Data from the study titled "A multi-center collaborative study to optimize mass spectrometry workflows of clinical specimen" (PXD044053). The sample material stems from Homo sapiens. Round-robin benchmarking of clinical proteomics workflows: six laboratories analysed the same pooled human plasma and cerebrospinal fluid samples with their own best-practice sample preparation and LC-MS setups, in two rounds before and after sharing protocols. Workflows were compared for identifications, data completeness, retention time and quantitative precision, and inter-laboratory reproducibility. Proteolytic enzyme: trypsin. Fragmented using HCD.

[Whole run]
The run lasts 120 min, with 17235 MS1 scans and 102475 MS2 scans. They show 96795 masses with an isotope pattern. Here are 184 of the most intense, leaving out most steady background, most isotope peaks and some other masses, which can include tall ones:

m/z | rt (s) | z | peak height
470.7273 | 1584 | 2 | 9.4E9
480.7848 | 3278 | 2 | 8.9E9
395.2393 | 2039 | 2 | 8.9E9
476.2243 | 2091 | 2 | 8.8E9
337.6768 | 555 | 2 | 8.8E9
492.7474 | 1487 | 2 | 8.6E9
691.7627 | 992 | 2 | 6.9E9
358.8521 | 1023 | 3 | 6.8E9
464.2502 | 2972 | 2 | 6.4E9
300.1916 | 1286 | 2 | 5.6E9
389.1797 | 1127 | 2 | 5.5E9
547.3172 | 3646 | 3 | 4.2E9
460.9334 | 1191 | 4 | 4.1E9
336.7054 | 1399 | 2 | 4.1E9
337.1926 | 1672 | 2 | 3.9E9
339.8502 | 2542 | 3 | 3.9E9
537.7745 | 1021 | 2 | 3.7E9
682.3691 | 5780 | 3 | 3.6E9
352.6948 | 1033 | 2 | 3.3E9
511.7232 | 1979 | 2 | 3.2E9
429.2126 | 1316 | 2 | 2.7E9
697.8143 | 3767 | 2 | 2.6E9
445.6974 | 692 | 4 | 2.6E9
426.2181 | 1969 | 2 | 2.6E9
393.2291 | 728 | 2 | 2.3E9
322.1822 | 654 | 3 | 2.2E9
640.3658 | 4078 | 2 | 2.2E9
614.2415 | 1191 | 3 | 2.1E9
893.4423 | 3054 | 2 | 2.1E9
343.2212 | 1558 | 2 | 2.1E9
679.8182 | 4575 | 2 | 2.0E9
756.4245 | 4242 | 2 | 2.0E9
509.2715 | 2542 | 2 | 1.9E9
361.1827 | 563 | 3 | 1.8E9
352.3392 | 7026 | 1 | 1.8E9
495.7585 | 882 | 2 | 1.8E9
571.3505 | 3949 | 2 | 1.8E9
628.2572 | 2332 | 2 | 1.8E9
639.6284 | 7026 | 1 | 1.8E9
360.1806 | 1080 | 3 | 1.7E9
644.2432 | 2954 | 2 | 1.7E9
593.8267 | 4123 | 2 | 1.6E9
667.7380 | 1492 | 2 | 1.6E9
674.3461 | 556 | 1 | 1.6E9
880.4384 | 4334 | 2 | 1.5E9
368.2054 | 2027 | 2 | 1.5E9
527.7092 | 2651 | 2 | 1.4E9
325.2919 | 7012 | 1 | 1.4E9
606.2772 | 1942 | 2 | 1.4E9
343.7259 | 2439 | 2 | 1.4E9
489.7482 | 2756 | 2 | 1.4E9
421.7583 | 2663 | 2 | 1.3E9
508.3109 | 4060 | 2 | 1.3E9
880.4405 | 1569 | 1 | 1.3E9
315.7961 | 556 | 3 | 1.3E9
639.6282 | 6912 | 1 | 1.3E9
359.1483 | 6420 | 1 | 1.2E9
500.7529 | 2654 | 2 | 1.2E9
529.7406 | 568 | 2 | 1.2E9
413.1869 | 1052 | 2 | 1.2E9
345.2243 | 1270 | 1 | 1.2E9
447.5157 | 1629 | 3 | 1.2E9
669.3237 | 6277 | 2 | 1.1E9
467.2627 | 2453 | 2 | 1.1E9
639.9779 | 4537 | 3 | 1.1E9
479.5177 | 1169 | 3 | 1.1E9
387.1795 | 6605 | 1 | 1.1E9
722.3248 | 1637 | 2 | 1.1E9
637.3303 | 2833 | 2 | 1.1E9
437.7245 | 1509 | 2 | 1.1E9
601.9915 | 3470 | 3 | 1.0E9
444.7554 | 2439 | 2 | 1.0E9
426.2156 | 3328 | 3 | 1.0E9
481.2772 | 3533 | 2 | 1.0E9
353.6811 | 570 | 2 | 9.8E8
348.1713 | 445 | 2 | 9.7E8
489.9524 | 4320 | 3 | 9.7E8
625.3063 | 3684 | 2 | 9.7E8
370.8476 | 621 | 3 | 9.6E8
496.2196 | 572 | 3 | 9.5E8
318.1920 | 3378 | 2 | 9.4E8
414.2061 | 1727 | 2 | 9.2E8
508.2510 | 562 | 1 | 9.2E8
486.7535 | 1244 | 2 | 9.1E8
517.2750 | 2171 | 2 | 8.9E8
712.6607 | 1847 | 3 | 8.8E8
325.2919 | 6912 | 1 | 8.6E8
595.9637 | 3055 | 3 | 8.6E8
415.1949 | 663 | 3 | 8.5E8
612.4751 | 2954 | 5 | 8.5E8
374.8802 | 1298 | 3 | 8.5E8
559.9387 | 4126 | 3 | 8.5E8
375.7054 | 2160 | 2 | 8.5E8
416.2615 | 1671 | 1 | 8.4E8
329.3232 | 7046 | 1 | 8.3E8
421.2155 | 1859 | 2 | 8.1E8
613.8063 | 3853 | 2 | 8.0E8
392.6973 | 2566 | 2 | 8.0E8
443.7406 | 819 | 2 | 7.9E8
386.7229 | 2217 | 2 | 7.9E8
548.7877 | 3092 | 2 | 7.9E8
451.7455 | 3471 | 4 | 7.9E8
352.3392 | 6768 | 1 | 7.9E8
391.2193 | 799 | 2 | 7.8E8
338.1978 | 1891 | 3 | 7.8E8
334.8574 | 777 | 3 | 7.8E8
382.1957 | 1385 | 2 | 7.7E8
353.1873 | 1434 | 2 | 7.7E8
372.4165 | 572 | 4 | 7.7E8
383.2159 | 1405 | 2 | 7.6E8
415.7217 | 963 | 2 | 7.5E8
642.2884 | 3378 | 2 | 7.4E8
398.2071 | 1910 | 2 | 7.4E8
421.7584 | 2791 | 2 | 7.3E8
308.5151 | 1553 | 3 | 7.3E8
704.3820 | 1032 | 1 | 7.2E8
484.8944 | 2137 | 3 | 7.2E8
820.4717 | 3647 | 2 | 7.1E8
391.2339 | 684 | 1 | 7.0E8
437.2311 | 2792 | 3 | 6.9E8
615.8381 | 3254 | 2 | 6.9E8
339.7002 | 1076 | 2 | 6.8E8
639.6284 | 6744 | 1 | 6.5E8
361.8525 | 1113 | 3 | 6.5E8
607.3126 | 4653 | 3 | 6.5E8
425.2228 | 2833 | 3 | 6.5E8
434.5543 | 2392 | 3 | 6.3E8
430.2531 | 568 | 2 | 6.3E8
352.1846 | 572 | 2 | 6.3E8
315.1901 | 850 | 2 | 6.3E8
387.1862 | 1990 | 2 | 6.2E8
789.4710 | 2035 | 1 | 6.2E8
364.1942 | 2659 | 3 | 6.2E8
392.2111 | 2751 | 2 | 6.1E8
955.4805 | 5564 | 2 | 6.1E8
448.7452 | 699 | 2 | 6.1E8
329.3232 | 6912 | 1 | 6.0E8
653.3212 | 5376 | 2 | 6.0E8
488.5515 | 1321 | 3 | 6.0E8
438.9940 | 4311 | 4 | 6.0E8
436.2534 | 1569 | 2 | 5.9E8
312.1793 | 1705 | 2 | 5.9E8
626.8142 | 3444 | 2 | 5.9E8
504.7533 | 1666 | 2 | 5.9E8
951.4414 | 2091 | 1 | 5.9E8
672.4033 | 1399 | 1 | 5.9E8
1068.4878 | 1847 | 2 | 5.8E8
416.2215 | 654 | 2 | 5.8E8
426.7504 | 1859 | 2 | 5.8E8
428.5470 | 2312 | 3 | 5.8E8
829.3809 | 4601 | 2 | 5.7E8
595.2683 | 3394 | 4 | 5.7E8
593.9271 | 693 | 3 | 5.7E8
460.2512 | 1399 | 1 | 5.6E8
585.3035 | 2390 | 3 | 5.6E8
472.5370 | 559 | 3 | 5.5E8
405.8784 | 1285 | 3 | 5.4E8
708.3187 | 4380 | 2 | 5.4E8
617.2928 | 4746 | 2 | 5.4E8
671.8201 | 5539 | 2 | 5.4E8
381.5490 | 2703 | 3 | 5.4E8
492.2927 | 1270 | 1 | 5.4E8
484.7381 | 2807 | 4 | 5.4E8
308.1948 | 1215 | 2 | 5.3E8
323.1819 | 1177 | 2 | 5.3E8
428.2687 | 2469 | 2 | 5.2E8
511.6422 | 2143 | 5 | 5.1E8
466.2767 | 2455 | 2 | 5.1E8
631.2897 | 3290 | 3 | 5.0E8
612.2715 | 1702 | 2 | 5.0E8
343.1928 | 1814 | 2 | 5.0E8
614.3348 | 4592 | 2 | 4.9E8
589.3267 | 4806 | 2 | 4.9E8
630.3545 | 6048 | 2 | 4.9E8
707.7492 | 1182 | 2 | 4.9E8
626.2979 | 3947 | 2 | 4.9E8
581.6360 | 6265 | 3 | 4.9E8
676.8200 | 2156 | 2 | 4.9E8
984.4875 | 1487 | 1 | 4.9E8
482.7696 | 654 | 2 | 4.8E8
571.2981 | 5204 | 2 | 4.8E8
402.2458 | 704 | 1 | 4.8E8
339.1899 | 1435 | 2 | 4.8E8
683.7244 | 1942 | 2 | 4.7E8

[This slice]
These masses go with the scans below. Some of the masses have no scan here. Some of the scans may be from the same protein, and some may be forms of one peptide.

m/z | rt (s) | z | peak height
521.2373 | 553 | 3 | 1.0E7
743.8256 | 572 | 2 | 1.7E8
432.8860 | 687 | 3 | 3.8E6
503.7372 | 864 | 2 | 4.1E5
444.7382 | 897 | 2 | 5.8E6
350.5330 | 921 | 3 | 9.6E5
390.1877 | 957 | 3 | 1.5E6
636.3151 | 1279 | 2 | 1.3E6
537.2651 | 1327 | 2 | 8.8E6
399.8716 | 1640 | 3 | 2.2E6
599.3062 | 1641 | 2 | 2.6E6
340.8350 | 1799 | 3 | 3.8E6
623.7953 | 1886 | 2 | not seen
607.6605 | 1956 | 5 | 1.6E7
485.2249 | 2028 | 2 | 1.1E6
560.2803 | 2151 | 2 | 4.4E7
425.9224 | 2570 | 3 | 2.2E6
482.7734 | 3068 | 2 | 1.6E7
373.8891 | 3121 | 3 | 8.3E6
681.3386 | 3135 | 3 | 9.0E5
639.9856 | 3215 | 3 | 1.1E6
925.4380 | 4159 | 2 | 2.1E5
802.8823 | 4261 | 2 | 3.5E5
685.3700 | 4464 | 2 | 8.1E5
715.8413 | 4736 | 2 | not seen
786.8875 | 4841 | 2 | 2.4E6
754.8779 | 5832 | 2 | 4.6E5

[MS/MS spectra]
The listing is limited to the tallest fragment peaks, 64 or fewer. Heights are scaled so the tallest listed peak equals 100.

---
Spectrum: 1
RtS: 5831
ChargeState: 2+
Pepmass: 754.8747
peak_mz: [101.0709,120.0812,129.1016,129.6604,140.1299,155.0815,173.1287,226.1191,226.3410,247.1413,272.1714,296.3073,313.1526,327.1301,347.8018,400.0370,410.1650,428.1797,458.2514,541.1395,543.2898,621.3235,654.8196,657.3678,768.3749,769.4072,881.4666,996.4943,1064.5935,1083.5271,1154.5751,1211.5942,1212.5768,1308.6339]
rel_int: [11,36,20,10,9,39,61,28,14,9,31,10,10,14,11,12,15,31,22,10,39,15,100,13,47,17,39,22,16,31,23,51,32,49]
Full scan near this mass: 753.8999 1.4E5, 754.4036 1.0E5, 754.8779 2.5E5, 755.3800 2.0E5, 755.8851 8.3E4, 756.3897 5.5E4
Annotation: 272.1714 y2; 458.2514 y3; 621.3235 y4; 768.3749 y5; 881.4666 y6; 996.4943 y7; 1083.5271 y8; 1154.5751 y9; 1211.5942 y10; 1308.6339 y11; 654.8196 y11++; 173.1287 a2; 155.0815 internal PG; 226.1191 internal PGA; 313.1526 internal PGAS; 428.1797 internal PGASD; 120.0812 Imm-F
Possible peptides:
  TVPGASDLFYWPR 0.90
Source protein: Prosaposin receptor GPR37 (GPR37, O15354)

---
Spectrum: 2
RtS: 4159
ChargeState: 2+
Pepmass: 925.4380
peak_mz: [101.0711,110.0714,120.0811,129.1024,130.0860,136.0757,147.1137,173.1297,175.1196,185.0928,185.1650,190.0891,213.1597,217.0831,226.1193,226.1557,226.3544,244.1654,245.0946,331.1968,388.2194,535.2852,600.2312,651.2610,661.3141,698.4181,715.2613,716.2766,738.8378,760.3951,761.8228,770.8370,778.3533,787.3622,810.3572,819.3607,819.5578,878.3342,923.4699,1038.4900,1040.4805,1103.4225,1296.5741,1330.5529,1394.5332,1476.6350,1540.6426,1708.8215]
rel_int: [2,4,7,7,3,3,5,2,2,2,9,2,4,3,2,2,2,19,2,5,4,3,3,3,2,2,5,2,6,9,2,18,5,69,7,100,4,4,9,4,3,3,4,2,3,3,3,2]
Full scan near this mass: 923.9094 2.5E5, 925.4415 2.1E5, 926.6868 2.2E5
Annotation: 147.1137 y1; 244.1654 y2; 331.1968 y3; 388.2194 y4; 535.2852 y5; 760.3951 y7; 923.4699 y8; 1038.4900 y9; 1296.5741 y11; 1540.6426 y13; 770.8370 y13++; 819.3607 y14++; 213.1597 b2; 129.1024 y1-H2O; 130.0860 y1-NH3; 226.1557 y2-H2O; 738.8378 y13-CH4SO++; 761.8228 y13-H2O++; 787.3622 y14-CH4SO++; 810.3572 y14-H2O++; 185.1650 a2; 185.0928 internal SP; 226.1193 internal PQ; 245.0946 internal PM[+15.9949]; 600.2312 internal PPM[+15.9949]EE; 715.2613 internal PPM[+15.9949]EED; 101.0711 Imm-Q; 120.0811 Imm-F; 136.0757 Imm-Y
Possible peptides:
  LVPPM[+15.9949]EEDYPQFGSPK 0.99
Source protein: Alpha-2-antiplasmin (SERPINF2, P08697)

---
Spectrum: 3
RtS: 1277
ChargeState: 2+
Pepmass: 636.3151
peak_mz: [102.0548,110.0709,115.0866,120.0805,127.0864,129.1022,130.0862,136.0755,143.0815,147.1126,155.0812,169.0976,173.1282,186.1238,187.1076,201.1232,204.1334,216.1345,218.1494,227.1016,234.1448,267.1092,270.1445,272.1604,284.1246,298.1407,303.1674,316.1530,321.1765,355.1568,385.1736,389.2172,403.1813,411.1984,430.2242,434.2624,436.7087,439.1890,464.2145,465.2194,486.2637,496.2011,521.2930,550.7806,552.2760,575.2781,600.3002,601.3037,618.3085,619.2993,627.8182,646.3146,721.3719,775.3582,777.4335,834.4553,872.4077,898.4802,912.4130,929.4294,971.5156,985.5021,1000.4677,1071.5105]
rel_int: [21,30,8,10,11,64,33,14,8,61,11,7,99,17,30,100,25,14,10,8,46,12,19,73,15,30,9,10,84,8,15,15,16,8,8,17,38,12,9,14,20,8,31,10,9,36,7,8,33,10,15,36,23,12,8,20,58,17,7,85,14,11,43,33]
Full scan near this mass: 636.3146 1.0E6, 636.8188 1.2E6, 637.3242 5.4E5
Annotation: 147.1126 y1; 389.2172 y3; 575.2781 y5; 646.3146 y6; 775.3582 y7; 872.4077 y8; 436.7087 y8++; 929.4294 y9; 465.2194 y9++; 1000.4677 y10; 1071.5105 y11; 201.1232 b2; 272.1604 b3; 129.1022 y1-H2O; 130.0862 y1-NH3; 912.4130 y9-NH3; 173.1282 a2; 115.0866 internal AA-CO; 127.0864 internal GP-CO; 143.0815 internal AA; 155.0812 internal GP; 227.1016 internal PE; 284.1246 internal GPE; 298.1407 internal PEA; 102.0548 Imm-E
Possible peptides:
  SLAAGPEAGENQK 0.99
Source protein: C-X-C motif chemokine 16 (CXCL16, Q9H2A7)

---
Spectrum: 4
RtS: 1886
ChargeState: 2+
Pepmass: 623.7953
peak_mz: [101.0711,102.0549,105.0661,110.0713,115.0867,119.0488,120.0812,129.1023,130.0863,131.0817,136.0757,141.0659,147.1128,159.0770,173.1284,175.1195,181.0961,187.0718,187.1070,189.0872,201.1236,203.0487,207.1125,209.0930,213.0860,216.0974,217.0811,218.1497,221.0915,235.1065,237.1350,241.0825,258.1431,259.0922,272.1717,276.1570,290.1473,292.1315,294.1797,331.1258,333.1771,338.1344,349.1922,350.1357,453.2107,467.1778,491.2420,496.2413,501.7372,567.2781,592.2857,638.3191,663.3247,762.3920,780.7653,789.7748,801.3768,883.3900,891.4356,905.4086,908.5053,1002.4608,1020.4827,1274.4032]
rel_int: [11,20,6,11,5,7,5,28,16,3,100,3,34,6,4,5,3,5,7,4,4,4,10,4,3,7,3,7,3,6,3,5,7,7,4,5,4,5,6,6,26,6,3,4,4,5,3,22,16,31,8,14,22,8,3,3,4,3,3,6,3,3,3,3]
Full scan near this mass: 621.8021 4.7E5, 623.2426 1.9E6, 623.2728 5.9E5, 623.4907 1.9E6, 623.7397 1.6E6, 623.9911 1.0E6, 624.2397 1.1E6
Annotation: 175.1195 y1; 491.2420 y4; 592.2857 y5; 663.3247 y6; 762.3920 y7; 891.4356 y8; 1020.4827 y9; 1002.4608 y9-H2O; 501.7372 y9-H2O++; 209.0930 b2-H2O; 338.1344 b3-H2O; 467.1778 b4-H2O; 102.0549 a1
Possible peptides:
  EPEEVATC[+57.0215]VGR 0.90
Source protein: Cell surface glycoprotein MUC18 (MCAM, P43121)

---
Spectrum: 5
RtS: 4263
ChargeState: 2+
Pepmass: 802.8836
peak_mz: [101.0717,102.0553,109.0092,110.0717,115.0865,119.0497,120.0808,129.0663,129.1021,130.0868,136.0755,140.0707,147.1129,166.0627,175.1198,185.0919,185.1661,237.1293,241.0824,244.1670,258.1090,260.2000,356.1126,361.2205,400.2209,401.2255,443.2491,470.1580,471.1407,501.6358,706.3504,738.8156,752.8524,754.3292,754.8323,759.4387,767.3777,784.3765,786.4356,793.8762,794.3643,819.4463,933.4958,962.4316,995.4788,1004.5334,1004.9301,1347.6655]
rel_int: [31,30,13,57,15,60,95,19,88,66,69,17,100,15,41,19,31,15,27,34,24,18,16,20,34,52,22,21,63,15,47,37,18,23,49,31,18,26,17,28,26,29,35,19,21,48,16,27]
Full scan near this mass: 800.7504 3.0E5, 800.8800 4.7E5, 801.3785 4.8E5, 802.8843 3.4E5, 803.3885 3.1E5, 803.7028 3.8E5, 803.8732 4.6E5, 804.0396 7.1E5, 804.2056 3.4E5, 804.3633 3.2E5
Annotation: 147.1129 y1; 706.3504 y5; 819.4463 y6; 933.4958 y7; 1004.5334 y8; 1347.6655 y11; 258.1090 b2; 129.1021 y1-H2O; 130.0868 y1-NH3; 241.0824 b2-NH3; 356.1126 b3-NH3; 470.1580 b4-H2O; 471.1407 b4-NH3; 101.0717 a1; 793.8762 precursor-H2O++; 794.3643 precursor-NH3++; 102.0553 Imm-E
Possible peptides:
  QEDDLANINQW[+31.9898]VK 0.85
Source protein: Alpha-2-antiplasmin (SERPINF2, P08697)

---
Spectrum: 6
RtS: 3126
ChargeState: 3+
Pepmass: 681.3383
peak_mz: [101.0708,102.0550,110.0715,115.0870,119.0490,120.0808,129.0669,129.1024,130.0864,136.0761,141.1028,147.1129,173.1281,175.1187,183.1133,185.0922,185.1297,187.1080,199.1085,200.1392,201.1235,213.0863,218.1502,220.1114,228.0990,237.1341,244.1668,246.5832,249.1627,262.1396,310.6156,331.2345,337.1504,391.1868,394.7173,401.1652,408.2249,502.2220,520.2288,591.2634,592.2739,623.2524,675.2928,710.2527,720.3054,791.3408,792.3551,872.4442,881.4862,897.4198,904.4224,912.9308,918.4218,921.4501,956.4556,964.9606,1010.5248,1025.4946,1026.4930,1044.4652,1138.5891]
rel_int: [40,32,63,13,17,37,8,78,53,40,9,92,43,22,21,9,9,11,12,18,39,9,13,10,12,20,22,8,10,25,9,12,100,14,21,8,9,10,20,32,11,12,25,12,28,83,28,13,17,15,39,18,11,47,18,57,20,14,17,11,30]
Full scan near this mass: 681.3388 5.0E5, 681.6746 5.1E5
Annotation: 147.1129 y1; 262.1396 y2; 391.1868 y3; 520.2288 y4; 591.2634 y5; 720.3054 y6; 791.3408 y7; 904.4224 y8; 921.4501 y16++; 964.9606 y17++; 201.1235 b2; 881.4862 b8; 1010.5248 b9; 1138.5891 b10; 129.1024 y1-H2O; 130.0864 y1-NH3; 502.2220 y4-H2O; 912.9308 y16-NH3++; 956.4556 y17-NH3++; 183.1133 b2-H2O; 173.1281 a2; 244.1668 a3; 185.1297 internal IA; 401.1652 internal AEAE; 101.0708 Imm-Q; 102.0550 Imm-E
Possible peptides:
  LSAERPLNEQIAEAEEDK 0.99
Source protein: Secretogranin-3 (SCG3, Q8WXD2)

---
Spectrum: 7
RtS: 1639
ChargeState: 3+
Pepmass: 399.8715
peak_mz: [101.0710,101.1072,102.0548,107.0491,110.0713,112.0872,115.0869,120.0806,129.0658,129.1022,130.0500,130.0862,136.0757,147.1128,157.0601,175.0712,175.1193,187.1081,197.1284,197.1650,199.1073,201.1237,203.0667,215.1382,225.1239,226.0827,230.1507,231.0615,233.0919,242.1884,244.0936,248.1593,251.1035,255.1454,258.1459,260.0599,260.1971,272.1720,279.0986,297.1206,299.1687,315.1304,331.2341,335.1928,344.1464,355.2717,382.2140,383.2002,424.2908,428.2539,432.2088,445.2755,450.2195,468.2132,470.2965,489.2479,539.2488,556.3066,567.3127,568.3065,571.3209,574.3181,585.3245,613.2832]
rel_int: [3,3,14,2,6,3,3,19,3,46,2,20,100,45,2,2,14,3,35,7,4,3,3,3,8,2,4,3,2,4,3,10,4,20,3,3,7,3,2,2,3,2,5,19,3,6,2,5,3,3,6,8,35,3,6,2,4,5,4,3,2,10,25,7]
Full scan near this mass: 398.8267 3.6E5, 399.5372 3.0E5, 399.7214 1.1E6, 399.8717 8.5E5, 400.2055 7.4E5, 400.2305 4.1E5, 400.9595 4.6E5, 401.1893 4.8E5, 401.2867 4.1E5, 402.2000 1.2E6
Annotation: 147.1128 y1; 248.1593 y2; 335.1928 y3; 450.2195 y4; 613.2832 y5; 242.1884 b2; 355.2717 b3; 470.2965 b4; 585.3245 b5; 432.2088 b7++; 129.1022 y1-H2O; 130.0862 y1-NH3; 230.1507 y2-H2O; 567.3127 b5-H2O; 101.1072 a1; 175.0712 internal DS-CO; 203.0667 internal DS; 231.0615 internal DD; 251.1035 internal DY-CO; 279.0986 internal DY; 344.1464 internal IDD; 136.0757 Imm-Y
Possible peptides:
  KLIDDYDSTK 0.99
Source protein: Secretogranin-3 (SCG3, Q8WXD2)

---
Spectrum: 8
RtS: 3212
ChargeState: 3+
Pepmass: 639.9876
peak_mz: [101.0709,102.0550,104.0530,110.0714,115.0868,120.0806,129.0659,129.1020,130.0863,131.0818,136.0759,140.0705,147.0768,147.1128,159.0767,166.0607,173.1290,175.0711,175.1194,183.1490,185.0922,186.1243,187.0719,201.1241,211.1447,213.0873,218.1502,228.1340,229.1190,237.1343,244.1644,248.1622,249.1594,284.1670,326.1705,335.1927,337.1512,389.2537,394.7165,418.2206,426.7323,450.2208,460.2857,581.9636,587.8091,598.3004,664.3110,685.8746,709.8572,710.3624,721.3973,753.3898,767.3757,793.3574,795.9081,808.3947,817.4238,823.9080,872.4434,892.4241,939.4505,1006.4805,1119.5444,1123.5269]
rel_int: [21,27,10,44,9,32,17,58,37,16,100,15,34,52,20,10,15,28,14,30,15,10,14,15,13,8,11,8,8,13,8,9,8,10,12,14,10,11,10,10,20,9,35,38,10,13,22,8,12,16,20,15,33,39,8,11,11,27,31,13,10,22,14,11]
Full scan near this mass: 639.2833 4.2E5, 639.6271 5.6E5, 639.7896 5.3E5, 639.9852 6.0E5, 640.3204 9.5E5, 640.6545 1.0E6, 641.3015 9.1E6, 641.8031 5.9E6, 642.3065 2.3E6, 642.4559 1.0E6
Annotation: 147.1128 y1; 248.1622 y2; 335.1927 y3; 450.2208 y4; 664.3110 y6; 793.3574 y7; 892.4241 y8; 1006.4805 y9; 1119.5444 y10; 709.8572 y12++; 767.3757 y13++; 823.9080 y14++; 872.4434 y15++; 581.9636 y15+++; 175.0711 b2; 129.1020 y1-H2O; 130.0863 y1-NH3; 147.0768 a2; 326.1705 internal PLD; 102.0550 Imm-E; 710.3624 y12++ iso1
Possible peptides:
  SSPLDNK[+57.0215]LNVEDVDSTK 0.70
Source protein: Secretogranin-3 (SCG3, Q8WXD2), if the peptide is right

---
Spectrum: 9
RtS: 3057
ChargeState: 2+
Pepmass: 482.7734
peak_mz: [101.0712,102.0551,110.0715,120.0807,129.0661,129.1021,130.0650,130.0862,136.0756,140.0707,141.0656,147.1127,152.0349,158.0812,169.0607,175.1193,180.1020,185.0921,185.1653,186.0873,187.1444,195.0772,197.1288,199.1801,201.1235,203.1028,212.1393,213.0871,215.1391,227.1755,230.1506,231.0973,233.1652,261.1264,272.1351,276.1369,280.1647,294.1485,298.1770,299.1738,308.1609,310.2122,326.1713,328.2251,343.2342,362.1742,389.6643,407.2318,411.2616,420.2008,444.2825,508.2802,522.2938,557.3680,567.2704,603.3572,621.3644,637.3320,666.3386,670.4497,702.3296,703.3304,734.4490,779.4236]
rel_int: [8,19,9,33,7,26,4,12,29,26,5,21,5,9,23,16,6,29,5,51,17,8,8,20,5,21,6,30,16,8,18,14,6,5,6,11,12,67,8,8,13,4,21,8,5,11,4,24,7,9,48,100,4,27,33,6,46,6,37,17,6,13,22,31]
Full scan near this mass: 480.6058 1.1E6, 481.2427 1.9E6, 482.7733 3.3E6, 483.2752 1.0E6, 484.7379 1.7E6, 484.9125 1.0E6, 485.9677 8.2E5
Annotation: 147.1127 y1; 294.1485 y2; 407.2318 y3; 508.2802 y4; 621.3644 y5; 734.4490 y6; 231.0973 b2; 129.1021 y1-H2O; 130.0862 y1-NH3; 230.1506 y2-CH4SO; 276.1369 y2-H2O; 343.2342 y3-CH4SO; 444.2825 y4-CH4SO; 557.3680 y5-CH4SO; 603.3572 y5-H2O; 670.4497 y6-CH4SO; 213.0871 b2-H2O; 326.1713 b3-H2O; 102.0551 a1; 203.1028 a2; 310.2122 internal TLI-H2O; 328.2251 internal TLI; 362.1742 internal TIM[+15.9949]
Possible peptides:
  ETLITIM[+15.9949]K 0.99
Source protein: Secretogranin-3 (SCG3, Q8WXD2)

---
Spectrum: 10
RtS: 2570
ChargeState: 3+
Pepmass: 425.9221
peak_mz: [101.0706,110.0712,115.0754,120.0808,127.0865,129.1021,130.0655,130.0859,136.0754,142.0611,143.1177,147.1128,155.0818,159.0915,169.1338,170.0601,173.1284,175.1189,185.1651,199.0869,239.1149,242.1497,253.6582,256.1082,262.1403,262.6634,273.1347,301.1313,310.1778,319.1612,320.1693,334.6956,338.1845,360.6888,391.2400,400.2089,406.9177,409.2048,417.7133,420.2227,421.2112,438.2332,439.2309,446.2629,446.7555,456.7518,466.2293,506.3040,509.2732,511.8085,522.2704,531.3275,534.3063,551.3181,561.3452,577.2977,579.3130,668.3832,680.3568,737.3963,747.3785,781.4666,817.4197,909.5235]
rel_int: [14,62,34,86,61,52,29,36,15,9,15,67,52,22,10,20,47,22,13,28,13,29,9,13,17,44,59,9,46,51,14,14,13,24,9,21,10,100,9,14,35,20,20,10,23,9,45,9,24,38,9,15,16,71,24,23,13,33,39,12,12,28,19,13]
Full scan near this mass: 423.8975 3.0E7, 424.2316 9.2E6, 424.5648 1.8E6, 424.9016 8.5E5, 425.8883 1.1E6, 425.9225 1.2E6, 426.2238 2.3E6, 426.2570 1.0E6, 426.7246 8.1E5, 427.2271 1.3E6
Annotation: 175.1189 y1; 531.3275 y4; 668.3832 y5; 334.6956 y5++; 781.4666 y6; 391.2400 y6++; 909.5235 y7; 511.8085 y8++; 561.3452 y9++; 406.9177 y10+++; 155.0818 b2; 551.3181 b10++; 446.2629 y7-H2O++; 446.7555 y7-NH3++; 127.0865 a2; 101.0706 Imm-Q; 110.0712 Imm-H
Possible peptides:
  GPVLQLHDLKR 0.99
Source protein: Cell surface glycoprotein MUC18 (MCAM, P43121)

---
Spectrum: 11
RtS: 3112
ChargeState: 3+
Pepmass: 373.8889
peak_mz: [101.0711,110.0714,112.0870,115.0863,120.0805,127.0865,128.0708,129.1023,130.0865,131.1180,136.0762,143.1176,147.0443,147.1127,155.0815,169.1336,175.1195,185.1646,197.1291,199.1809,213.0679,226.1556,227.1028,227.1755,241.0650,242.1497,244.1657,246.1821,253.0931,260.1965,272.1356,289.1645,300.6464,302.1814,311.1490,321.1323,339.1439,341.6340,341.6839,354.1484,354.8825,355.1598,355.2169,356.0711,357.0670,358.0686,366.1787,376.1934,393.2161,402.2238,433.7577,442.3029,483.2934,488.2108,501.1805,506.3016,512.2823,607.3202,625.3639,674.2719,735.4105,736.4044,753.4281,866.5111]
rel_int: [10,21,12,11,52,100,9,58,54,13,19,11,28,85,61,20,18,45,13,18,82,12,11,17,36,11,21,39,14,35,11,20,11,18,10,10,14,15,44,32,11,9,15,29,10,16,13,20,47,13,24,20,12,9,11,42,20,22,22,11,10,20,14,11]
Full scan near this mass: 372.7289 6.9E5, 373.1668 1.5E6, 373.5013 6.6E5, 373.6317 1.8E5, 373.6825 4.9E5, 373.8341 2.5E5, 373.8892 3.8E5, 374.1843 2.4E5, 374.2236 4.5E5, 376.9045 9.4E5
Relative to scan 10, this peptide measures about 156.10 Da lighter. Recurring here: scan 10's b2. Moved by the same mass, divided by the ion's charge: scan 10's y5 to 512.2823 (y4 here), y6 to 625.3639 (y5 here), y7 to 753.4281 (y6 here), y8++ to 433.7577 (y7++ here), y9++ to 483.2934 (y8++ here).
Annotation: 147.1127 y1; 260.1965 y2; 512.2823 y4; 625.3639 y5; 753.4281 y6; 866.5111 y7; 433.7577 y7++; 483.2934 y8++; 354.8825 y9+++; 155.0815 b2; 129.1023 y1-H2O; 130.0865 y1-NH3; 735.4105 y6-H2O; 736.4044 y6-NH3; 127.0865 a2; 226.1556 a3; 366.1787 internal LHD; 101.0711 Imm-Q; 110.0714 Imm-H
Possible peptides:
  GPVLQLHDLK 0.99
Source protein: Cell surface glycoprotein MUC18 (MCAM, P43121)

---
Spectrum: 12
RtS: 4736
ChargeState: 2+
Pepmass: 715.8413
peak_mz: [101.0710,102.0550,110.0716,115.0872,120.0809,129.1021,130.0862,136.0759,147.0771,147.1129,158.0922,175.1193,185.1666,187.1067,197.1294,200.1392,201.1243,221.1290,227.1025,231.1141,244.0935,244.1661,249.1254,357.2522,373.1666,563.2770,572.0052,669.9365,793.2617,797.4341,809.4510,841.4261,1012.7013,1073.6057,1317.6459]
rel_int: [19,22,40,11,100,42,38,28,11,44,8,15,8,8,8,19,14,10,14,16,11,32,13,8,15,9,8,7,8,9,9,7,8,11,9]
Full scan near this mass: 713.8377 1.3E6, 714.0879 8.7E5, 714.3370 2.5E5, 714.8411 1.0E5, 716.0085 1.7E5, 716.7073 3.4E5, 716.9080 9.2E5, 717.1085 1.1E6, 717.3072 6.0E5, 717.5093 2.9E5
Annotation: no ion series assigned
Possible peptides: not identified

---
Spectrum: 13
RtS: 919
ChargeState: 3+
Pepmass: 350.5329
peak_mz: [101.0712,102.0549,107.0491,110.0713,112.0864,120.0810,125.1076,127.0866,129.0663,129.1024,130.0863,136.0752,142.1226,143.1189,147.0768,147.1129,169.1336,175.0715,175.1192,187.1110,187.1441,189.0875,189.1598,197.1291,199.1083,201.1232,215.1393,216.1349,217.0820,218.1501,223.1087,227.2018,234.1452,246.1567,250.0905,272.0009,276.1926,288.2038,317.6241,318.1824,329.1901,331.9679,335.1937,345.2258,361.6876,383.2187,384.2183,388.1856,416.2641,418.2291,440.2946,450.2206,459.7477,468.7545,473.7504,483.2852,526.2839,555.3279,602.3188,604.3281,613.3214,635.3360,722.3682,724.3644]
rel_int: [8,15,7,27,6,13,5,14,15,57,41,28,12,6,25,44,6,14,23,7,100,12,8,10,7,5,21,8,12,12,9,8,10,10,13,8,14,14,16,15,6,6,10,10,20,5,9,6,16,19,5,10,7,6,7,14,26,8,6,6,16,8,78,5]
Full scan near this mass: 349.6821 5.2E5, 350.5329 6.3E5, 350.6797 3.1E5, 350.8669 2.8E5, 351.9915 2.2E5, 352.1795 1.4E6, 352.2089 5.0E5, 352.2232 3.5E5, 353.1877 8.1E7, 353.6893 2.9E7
Annotation: 147.1129 y1; 234.1452 y2; 335.1937 y3; 450.2206 y4; 635.3360 y5; 722.3682 y6; 361.6876 y6++; 418.2291 y7++; 468.7545 y8++; 215.1393 b2; 129.1024 y1-H2O; 130.0863 y1-NH3; 216.1349 y2-H2O; 459.7477 y8-H2O++; 197.1291 b2-H2O; 187.1441 a2; 388.1856 internal SK[+57.0215]D
Possible peptides:
  LTISK[+57.0215]DTSK 0.75
Source protein: Immunoglobulin heavy variable 2-70D (IGHV2-70D, A0A0C4DH43) (or a close relative), if the peptide is right

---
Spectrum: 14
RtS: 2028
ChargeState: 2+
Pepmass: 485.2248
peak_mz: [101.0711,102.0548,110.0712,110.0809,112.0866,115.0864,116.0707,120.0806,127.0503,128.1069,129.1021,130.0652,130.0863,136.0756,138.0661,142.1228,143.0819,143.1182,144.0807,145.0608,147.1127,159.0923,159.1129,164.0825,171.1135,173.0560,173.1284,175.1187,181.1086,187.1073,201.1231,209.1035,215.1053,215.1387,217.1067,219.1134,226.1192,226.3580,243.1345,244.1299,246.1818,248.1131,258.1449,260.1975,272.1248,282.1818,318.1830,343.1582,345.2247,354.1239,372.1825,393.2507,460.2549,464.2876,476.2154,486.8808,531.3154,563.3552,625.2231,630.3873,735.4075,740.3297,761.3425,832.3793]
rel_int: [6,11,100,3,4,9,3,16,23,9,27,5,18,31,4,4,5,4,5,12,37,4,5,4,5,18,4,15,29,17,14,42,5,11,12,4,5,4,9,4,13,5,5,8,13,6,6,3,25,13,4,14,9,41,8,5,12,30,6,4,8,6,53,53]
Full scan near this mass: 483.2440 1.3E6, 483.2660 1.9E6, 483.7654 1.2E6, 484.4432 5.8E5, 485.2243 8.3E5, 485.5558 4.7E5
Annotation: 175.1187 y1; 345.2247 y3; 460.2549 y4; 761.3425 y7; 832.3793 y8; 209.1035 b2; 625.2231 b6; 248.1131 b3-H2O; 181.1086 a2; 476.2154 precursor-H2O++; 102.0548 Imm-E; 110.0712 Imm-H; 112.0866 Imm-R-NH3
Possible peptides:
  HAGEDDLGR 0.98
Source protein: Extracellular superoxide dismutase [Cu-Zn] (SOD3, P08294)

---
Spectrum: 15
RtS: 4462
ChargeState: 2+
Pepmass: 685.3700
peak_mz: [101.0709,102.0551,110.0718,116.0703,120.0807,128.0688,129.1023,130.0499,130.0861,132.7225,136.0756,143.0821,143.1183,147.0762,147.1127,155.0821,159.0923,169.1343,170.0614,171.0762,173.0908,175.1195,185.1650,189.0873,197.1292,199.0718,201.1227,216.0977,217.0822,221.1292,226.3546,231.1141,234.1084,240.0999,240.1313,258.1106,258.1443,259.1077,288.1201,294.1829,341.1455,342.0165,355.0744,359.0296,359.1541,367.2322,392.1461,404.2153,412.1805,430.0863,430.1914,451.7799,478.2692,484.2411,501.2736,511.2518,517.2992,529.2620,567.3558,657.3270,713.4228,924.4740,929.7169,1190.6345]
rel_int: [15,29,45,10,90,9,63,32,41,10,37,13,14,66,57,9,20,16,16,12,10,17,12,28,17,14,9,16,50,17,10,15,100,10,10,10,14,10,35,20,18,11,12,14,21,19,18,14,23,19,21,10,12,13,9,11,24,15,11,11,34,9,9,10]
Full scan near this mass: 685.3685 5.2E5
Annotation: 147.0762 y1; 234.1084 y2; 404.2153 y4; 517.2992 y5; 713.4228 y7; 217.0822 b2; 288.1201 b3; 359.1541 b4; 430.1914 b5; 529.2620 b6; 657.3270 b7; 130.0499 y1-NH3; 216.0977 y2-H2O; 199.0718 b2-H2O; 341.1455 b4-H2O; 412.1805 b5-H2O; 511.2518 b6-H2O; 189.0873 a2; 258.1443 internal GIS; 367.2322 internal PVIG; 101.0709 Imm-Q; 102.0551 Imm-E
Possible peptides:
  SEAAAVQPVIGISQ 0.99
Source protein: Phosphoinositide-3-kinase-interacting protein 1 (PIK3IP1, Q96FE7)

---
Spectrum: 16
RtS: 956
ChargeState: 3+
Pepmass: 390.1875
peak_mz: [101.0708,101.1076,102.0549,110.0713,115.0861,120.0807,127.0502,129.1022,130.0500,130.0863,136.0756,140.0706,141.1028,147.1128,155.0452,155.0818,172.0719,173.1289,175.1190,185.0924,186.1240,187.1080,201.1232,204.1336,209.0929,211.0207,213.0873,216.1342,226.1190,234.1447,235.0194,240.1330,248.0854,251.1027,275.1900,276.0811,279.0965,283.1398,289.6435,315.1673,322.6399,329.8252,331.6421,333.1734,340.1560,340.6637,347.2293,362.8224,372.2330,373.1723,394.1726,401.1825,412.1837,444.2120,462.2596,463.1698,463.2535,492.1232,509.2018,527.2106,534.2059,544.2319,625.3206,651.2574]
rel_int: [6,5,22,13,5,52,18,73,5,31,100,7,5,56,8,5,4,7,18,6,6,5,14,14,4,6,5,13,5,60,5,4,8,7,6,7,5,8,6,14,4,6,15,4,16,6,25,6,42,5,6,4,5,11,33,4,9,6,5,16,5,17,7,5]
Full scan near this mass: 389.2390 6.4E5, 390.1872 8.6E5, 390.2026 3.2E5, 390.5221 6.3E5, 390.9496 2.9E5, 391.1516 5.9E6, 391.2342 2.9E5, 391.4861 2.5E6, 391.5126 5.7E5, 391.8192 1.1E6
Annotation: 147.1128 y1; 234.1447 y2; 347.2293 y3; 462.2596 y4; 625.3206 y5; 172.0719 b2; 544.2319 b5; 129.1022 y1-H2O; 130.0863 y1-NH3; 216.1342 y2-H2O; 155.0452 b2-NH3; 283.1398 b3-NH3; 412.1837 b4-NH3; 527.2106 b5-NH3; 173.1289 internal LS-CO; 201.1232 internal LS; 251.1027 internal DY-CO; 279.0965 internal DY; 373.1723 internal KED; 101.1076 Imm-K; 102.0549 Imm-E; 136.0756 Imm-Y
Possible peptides:
  GNKEDYDLSK 0.99
Source protein: Secretogranin-3 (SCG3, Q8WXD2)

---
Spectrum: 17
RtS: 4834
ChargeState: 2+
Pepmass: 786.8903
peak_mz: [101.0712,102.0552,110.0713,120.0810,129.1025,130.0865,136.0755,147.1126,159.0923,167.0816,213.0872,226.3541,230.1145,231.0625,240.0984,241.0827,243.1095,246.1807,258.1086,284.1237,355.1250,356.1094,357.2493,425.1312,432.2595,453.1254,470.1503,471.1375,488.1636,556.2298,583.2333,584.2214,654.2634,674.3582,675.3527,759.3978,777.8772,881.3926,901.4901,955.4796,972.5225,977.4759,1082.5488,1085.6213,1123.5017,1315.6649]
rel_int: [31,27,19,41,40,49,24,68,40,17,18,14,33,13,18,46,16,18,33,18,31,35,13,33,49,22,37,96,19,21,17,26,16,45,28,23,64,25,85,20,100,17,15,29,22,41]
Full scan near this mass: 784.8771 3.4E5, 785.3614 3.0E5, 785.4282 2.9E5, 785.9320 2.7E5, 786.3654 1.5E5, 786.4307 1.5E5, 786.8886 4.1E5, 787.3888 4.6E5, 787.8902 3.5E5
Against scan 5, the neutral mass is about 31.99 Da lighter. Recurring here: scan 5's b2 and y1. Shifted by that mass: scan 5's y5 to 674.3582, y7 to 901.4901, y11 to 1315.6649.
Annotation: 147.1126 y1; 246.1807 y2; 432.2595 y3; 674.3582 y5; 901.4901 y7; 972.5225 y8; 1085.6213 y9; 1315.6649 y11; 258.1086 b2; 488.1636 b4; 129.1025 y1-H2O; 130.0865 y1-NH3; 240.0984 b2-H2O; 241.0827 b2-NH3; 355.1250 b3-H2O; 356.1094 b3-NH3; 470.1503 b4-H2O; 471.1375 b4-NH3; 583.2333 b5-H2O; 584.2214 b5-NH3; 881.3926 b8-H2O; 1123.5017 b10-H2O; 101.0712 a1; 230.1145 a2; 777.8772 precursor-H2O++; 231.0625 internal DD; 243.1095 internal NQ; 102.0552 Imm-E; 159.0923 Imm-W
Possible peptides:
  QEDDLANINQWVK 0.99
Source protein: Alpha-2-antiplasmin (SERPINF2, P08697)

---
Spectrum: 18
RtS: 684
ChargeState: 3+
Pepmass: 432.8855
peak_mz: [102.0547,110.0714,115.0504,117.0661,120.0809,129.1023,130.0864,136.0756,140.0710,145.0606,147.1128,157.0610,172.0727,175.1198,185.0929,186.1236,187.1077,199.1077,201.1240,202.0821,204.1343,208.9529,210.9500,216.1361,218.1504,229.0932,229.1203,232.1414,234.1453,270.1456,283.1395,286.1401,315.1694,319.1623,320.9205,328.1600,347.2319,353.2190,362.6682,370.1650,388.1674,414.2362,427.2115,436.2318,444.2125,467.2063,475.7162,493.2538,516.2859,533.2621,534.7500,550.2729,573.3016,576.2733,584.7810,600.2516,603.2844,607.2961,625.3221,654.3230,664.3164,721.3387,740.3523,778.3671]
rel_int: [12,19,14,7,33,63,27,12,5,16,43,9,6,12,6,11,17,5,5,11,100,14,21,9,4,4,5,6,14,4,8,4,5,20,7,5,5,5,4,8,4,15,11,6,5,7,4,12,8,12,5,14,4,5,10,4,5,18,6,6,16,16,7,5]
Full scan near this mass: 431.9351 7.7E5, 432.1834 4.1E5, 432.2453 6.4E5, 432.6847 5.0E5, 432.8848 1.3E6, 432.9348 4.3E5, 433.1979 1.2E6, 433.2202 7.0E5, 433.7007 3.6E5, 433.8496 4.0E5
Compared with scan 16, the neutral mass is about 128.09 Da heavier. Recurring here: scan 16's y1, y2, y3 and y5.
Annotation: 147.1128 y1; 234.1453 y2; 347.2319 y3; 625.3221 y5; 740.3523 y6; 584.7810 y10++; 186.1236 b2; 475.7162 b8++; 129.1023 y1-H2O; 130.0864 y1-NH3; 216.1361 y2-H2O; 576.2733 y10-NH3++; 283.1395 b3-NH3; 270.1456 b5-H2O++; 654.3230 b6-H2O; 328.1600 b6-NH3++; 467.2063 b8-NH3++; 427.2115 precursor-NH3+++; 102.0547 Imm-E; 136.0756 Imm-Y
Possible peptides:
  KGNKEDYDLSK 0.99
Source protein: Secretogranin-3 (SCG3, Q8WXD2)

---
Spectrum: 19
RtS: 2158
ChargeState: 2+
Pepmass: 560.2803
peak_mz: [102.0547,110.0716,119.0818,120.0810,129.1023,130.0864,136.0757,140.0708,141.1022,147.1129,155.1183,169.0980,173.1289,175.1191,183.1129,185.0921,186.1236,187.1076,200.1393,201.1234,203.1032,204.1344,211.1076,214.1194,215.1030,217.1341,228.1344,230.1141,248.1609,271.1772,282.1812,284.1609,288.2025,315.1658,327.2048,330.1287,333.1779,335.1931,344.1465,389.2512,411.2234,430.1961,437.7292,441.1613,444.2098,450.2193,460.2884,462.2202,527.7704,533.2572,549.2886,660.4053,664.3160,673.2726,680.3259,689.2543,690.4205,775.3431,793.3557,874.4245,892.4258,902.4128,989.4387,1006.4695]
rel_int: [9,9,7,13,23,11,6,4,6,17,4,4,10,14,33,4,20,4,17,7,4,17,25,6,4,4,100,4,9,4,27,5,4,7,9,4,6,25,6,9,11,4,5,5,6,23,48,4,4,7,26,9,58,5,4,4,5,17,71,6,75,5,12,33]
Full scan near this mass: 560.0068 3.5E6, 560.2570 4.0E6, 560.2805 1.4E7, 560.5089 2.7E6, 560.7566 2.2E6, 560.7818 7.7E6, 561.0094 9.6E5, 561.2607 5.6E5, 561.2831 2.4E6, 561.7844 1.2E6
Annotation: 147.1129 y1; 248.1609 y2; 335.1931 y3; 450.2193 y4; 549.2886 y5; 664.3160 y6; 793.3557 y7; 892.4258 y8; 1006.4695 y9; 228.1344 b2; 327.2048 b3; 129.1023 y1-H2O; 130.0864 y1-NH3; 775.3431 y7-H2O; 989.4387 y9-NH3; 211.1076 b2-NH3; 200.1393 a2; 186.1236 internal NV-CO; 187.1076 internal DV-CO; 214.1194 internal NV; 215.1030 internal DV; 330.1287 internal DVD; 344.1465 internal VED; 102.0547 Imm-E
Possible peptides:
  LNVEDVDSTK 0.99
Source protein: Secretogranin-3 (SCG3, Q8WXD2)

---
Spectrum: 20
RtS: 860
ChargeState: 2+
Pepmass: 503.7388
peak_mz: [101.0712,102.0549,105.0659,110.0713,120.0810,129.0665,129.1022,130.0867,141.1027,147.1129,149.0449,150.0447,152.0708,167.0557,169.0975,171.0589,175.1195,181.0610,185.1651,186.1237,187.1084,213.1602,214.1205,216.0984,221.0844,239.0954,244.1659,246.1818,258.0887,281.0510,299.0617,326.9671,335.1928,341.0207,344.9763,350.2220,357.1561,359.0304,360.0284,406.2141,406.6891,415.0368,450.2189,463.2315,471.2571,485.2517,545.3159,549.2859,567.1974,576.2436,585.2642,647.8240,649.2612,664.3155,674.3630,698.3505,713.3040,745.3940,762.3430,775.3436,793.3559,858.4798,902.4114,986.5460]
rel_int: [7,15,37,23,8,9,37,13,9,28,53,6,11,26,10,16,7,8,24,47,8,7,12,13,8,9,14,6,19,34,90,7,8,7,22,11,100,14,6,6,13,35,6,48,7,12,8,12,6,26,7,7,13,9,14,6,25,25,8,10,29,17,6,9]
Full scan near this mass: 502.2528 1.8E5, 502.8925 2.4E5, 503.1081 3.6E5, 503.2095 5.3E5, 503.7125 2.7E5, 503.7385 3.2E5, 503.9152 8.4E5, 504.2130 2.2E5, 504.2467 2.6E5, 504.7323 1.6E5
Compared with scan 19, this peptide measures about 113.08 Da lighter. The peaks in common include that scan's y1, y3, y4, y5, y6 and y7. Moved by the same mass: that scan's b3 to 214.1205 (b2 here).
Annotation: 147.1129 y1; 335.1928 y3; 450.2189 y4; 549.2859 y5; 664.3155 y6; 793.3559 y7; 214.1205 b2; 129.1022 y1-H2O; 130.0867 y1-NH3; 775.3436 y7-H2O; 186.1237 a2; 102.0549 Imm-E
Possible peptides:
  NVEDVDSTK 0.95
Source protein: Secretogranin-3 (SCG3, Q8WXD2)

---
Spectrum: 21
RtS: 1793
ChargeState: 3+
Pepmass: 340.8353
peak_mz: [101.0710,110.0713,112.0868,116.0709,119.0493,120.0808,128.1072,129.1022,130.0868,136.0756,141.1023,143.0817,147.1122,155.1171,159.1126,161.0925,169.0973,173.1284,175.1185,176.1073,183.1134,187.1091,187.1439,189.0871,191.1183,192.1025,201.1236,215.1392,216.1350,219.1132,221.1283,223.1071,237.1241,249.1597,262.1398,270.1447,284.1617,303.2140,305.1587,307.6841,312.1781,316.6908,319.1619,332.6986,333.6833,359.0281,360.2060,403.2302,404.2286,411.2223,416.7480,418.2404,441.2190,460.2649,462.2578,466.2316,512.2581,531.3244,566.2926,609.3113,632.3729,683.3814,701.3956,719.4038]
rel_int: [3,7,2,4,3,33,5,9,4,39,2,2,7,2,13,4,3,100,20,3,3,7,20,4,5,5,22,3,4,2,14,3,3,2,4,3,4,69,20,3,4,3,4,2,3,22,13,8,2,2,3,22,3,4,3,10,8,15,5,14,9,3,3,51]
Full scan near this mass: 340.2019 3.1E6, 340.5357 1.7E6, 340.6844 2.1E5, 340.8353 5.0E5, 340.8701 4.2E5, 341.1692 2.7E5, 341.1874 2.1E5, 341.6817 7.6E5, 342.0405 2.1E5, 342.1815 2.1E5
Annotation: 175.1185 y1; 312.1781 y2; 441.2190 y3; 512.2581 y4; 609.3113 y5; 305.1587 y5++; 237.1241 a2; 110.0713 Imm-H; 112.0868 Imm-R-NH3; 120.0808 Imm-F; 136.0756 Imm-Y
Possible peptides:
  YTFPAEHR 0.75
Source protein: Guanine deaminase (GDA, Q9Y2T3), if the peptide is right

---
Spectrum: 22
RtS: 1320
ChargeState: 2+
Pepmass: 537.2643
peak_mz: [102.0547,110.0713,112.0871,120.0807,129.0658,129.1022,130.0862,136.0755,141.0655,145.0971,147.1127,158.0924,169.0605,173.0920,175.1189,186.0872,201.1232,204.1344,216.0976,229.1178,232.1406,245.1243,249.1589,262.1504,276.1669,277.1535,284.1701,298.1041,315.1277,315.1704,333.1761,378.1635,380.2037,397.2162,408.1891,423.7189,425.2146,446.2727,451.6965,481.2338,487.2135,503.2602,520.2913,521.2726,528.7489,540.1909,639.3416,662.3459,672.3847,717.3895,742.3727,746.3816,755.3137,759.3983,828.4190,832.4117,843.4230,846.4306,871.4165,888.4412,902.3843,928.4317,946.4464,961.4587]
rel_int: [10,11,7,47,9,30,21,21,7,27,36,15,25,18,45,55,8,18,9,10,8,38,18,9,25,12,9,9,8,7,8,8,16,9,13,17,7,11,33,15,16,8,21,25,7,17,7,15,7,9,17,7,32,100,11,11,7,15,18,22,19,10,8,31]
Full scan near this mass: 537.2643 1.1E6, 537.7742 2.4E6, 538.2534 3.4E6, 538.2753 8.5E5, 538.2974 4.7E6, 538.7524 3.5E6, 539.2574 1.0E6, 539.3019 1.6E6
Annotation: 175.1189 y1; 232.1406 y2; 446.2727 y4; 662.3459 y6; 759.3983 y7; 380.2037 y7++; 888.4412 y8; 186.0872 b2; 315.1277 b3; 742.3727 y7-NH3; 871.4165 y8-NH3; 169.0605 b2-NH3; 298.1041 b3-NH3; 158.0924 a2; 528.7489 precursor-NH3++; 102.0547 Imm-E; 112.0871 Imm-R-NH3
Possible peptides:
  GQEPSETLGR 0.99
Source protein: Prosaposin receptor GPR37 (GPR37, O15354)

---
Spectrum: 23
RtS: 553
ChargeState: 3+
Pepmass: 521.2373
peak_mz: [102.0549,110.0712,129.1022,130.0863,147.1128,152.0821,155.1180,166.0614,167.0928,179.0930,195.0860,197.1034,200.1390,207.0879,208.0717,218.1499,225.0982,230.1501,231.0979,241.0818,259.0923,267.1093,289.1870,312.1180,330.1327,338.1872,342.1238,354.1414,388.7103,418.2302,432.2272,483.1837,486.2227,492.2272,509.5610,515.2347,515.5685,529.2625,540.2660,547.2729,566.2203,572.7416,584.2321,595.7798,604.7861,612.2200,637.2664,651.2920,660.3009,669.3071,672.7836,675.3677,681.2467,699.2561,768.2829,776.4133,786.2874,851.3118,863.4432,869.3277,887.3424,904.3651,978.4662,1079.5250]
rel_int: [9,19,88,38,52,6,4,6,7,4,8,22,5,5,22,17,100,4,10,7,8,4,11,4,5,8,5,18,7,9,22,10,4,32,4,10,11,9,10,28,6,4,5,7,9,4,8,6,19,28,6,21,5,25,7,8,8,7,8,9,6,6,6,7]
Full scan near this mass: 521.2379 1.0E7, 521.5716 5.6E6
Annotation: 147.1128 y1; 218.1499 y2; 289.1870 y3; 418.2302 y4; 547.2729 y5; 675.3677 y6; 338.1872 y6++; 776.4133 y7; 388.7103 y7++; 863.4432 y8; 432.2272 y8++; 978.4662 y9; 1079.5250 y10; 540.2660 y10++; 604.7861 y11++; 669.3071 y12++; 492.2272 y13+++; 225.0982 b2; 354.1414 b3; 483.1837 b4; 584.2321 b5; 699.2561 b6; 786.2874 b7; 887.3424 b8; 572.7416 b10++; 637.2664 b11++; 672.7836 b12++; 129.1022 y1-H2O; 130.0863 y1-NH3; 200.1390 y2-H2O; 529.2625 y5-H2O; 595.7798 y11-H2O++; 660.3009 y12-H2O++; 207.0879 b2-H2O; 566.2203 b5-H2O; 681.2467 b6-H2O; 768.2829 b7-H2O; 869.3277 b8-H2O; 197.1034 a2; 515.2347 precursor-H2O+++; 230.1501 internal TK; 231.0979 internal ET; 241.0818 internal EE-H2O; 259.0923 internal EE; 267.1093 internal HE; 312.1180 internal EEA-H2O; 330.1327 internal EEA; 102.0549 Imm-E; 110.0712 Imm-H; 515.5685 precursor-H2O+++ iso1
Possible peptides:
  SHEETDSTKEEAAK 0.99
Source protein: Secretogranin-3 (SCG3, Q8WXD2)

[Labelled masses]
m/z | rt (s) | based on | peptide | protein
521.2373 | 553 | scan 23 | SHEETDSTKEEAAK | SCG3
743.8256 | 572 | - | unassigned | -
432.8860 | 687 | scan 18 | KGNKEDYDLSK | SCG3
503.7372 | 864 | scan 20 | NVEDVDSTK | SCG3
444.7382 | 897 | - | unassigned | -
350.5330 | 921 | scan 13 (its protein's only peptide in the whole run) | LTISK[+57.0215]DTSK (uncertain) | IGHV2-70D (or a close relative), if the peptide is right (rests on one peptide)
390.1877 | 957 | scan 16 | GNKEDYDLSK | SCG3
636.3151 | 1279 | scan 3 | SLAAGPEAGENQK | CXCL16
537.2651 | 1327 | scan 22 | GQEPSETLGR | GPR37
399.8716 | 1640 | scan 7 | KLIDDYDSTK | SCG3
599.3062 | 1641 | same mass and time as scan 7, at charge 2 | KLIDDYDSTK | SCG3
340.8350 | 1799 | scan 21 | YTFPAEHR (uncertain) | GDA, if the peptide is right
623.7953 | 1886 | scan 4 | EPEEVATC[+57.0215]VGR | MCAM
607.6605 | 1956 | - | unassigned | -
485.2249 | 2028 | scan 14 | HAGEDDLGR | SOD3
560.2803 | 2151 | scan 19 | LNVEDVDSTK | SCG3
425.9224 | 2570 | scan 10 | GPVLQLHDLKR | MCAM
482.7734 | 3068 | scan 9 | ETLITIM[+15.9949]K | SCG3
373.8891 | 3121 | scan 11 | GPVLQLHDLK | MCAM
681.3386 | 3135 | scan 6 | LSAERPLNEQIAEAEEDK | SCG3
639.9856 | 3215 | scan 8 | SSPLDNK[+57.0215]LNVEDVDSTK (uncertain) | SCG3, if the peptide is right
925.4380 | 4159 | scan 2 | LVPPM[+15.9949]EEDYPQFGSPK | SERPINF2
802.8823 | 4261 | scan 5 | QEDDLANINQW[+31.9898]VK | SERPINF2
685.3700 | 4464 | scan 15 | SEAAAVQPVIGISQ | PIK3IP1
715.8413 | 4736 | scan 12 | unassigned | -
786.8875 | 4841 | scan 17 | QEDDLANINQWVK | SERPINF2
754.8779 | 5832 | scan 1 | TVPGASDLFYWPR | GPR37

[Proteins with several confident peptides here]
- Scans 1 and 22: 2 peptides of Prosaposin receptor GPR37 (GPR37, O15354). These scans cover residues 127-136 and 172-184 of its 613 residues.
- Scans 2, 5 and 17: 2 peptides of Alpha-2-antiplasmin (SERPINF2, P08697). These scans cover residues 197-209 and 476-491 of its 491 residues.
- Scans 4, 10 and 11: 3 peptides of Cell surface glycoprotein MUC18 (MCAM, P43121). These scans cover residues 154-164 and 389-399 of its 646 residues.
- Scans 6, 7, 9, 16, 18, 19, 20 and 23: 8 peptides of Secretogranin-3 (SCG3, Q8WXD2). These scans cover residues 36-53, 103-112, 115-124, 297-304, 362-375 and 425-435 of its 468 residues. Scan 8 may belong here too.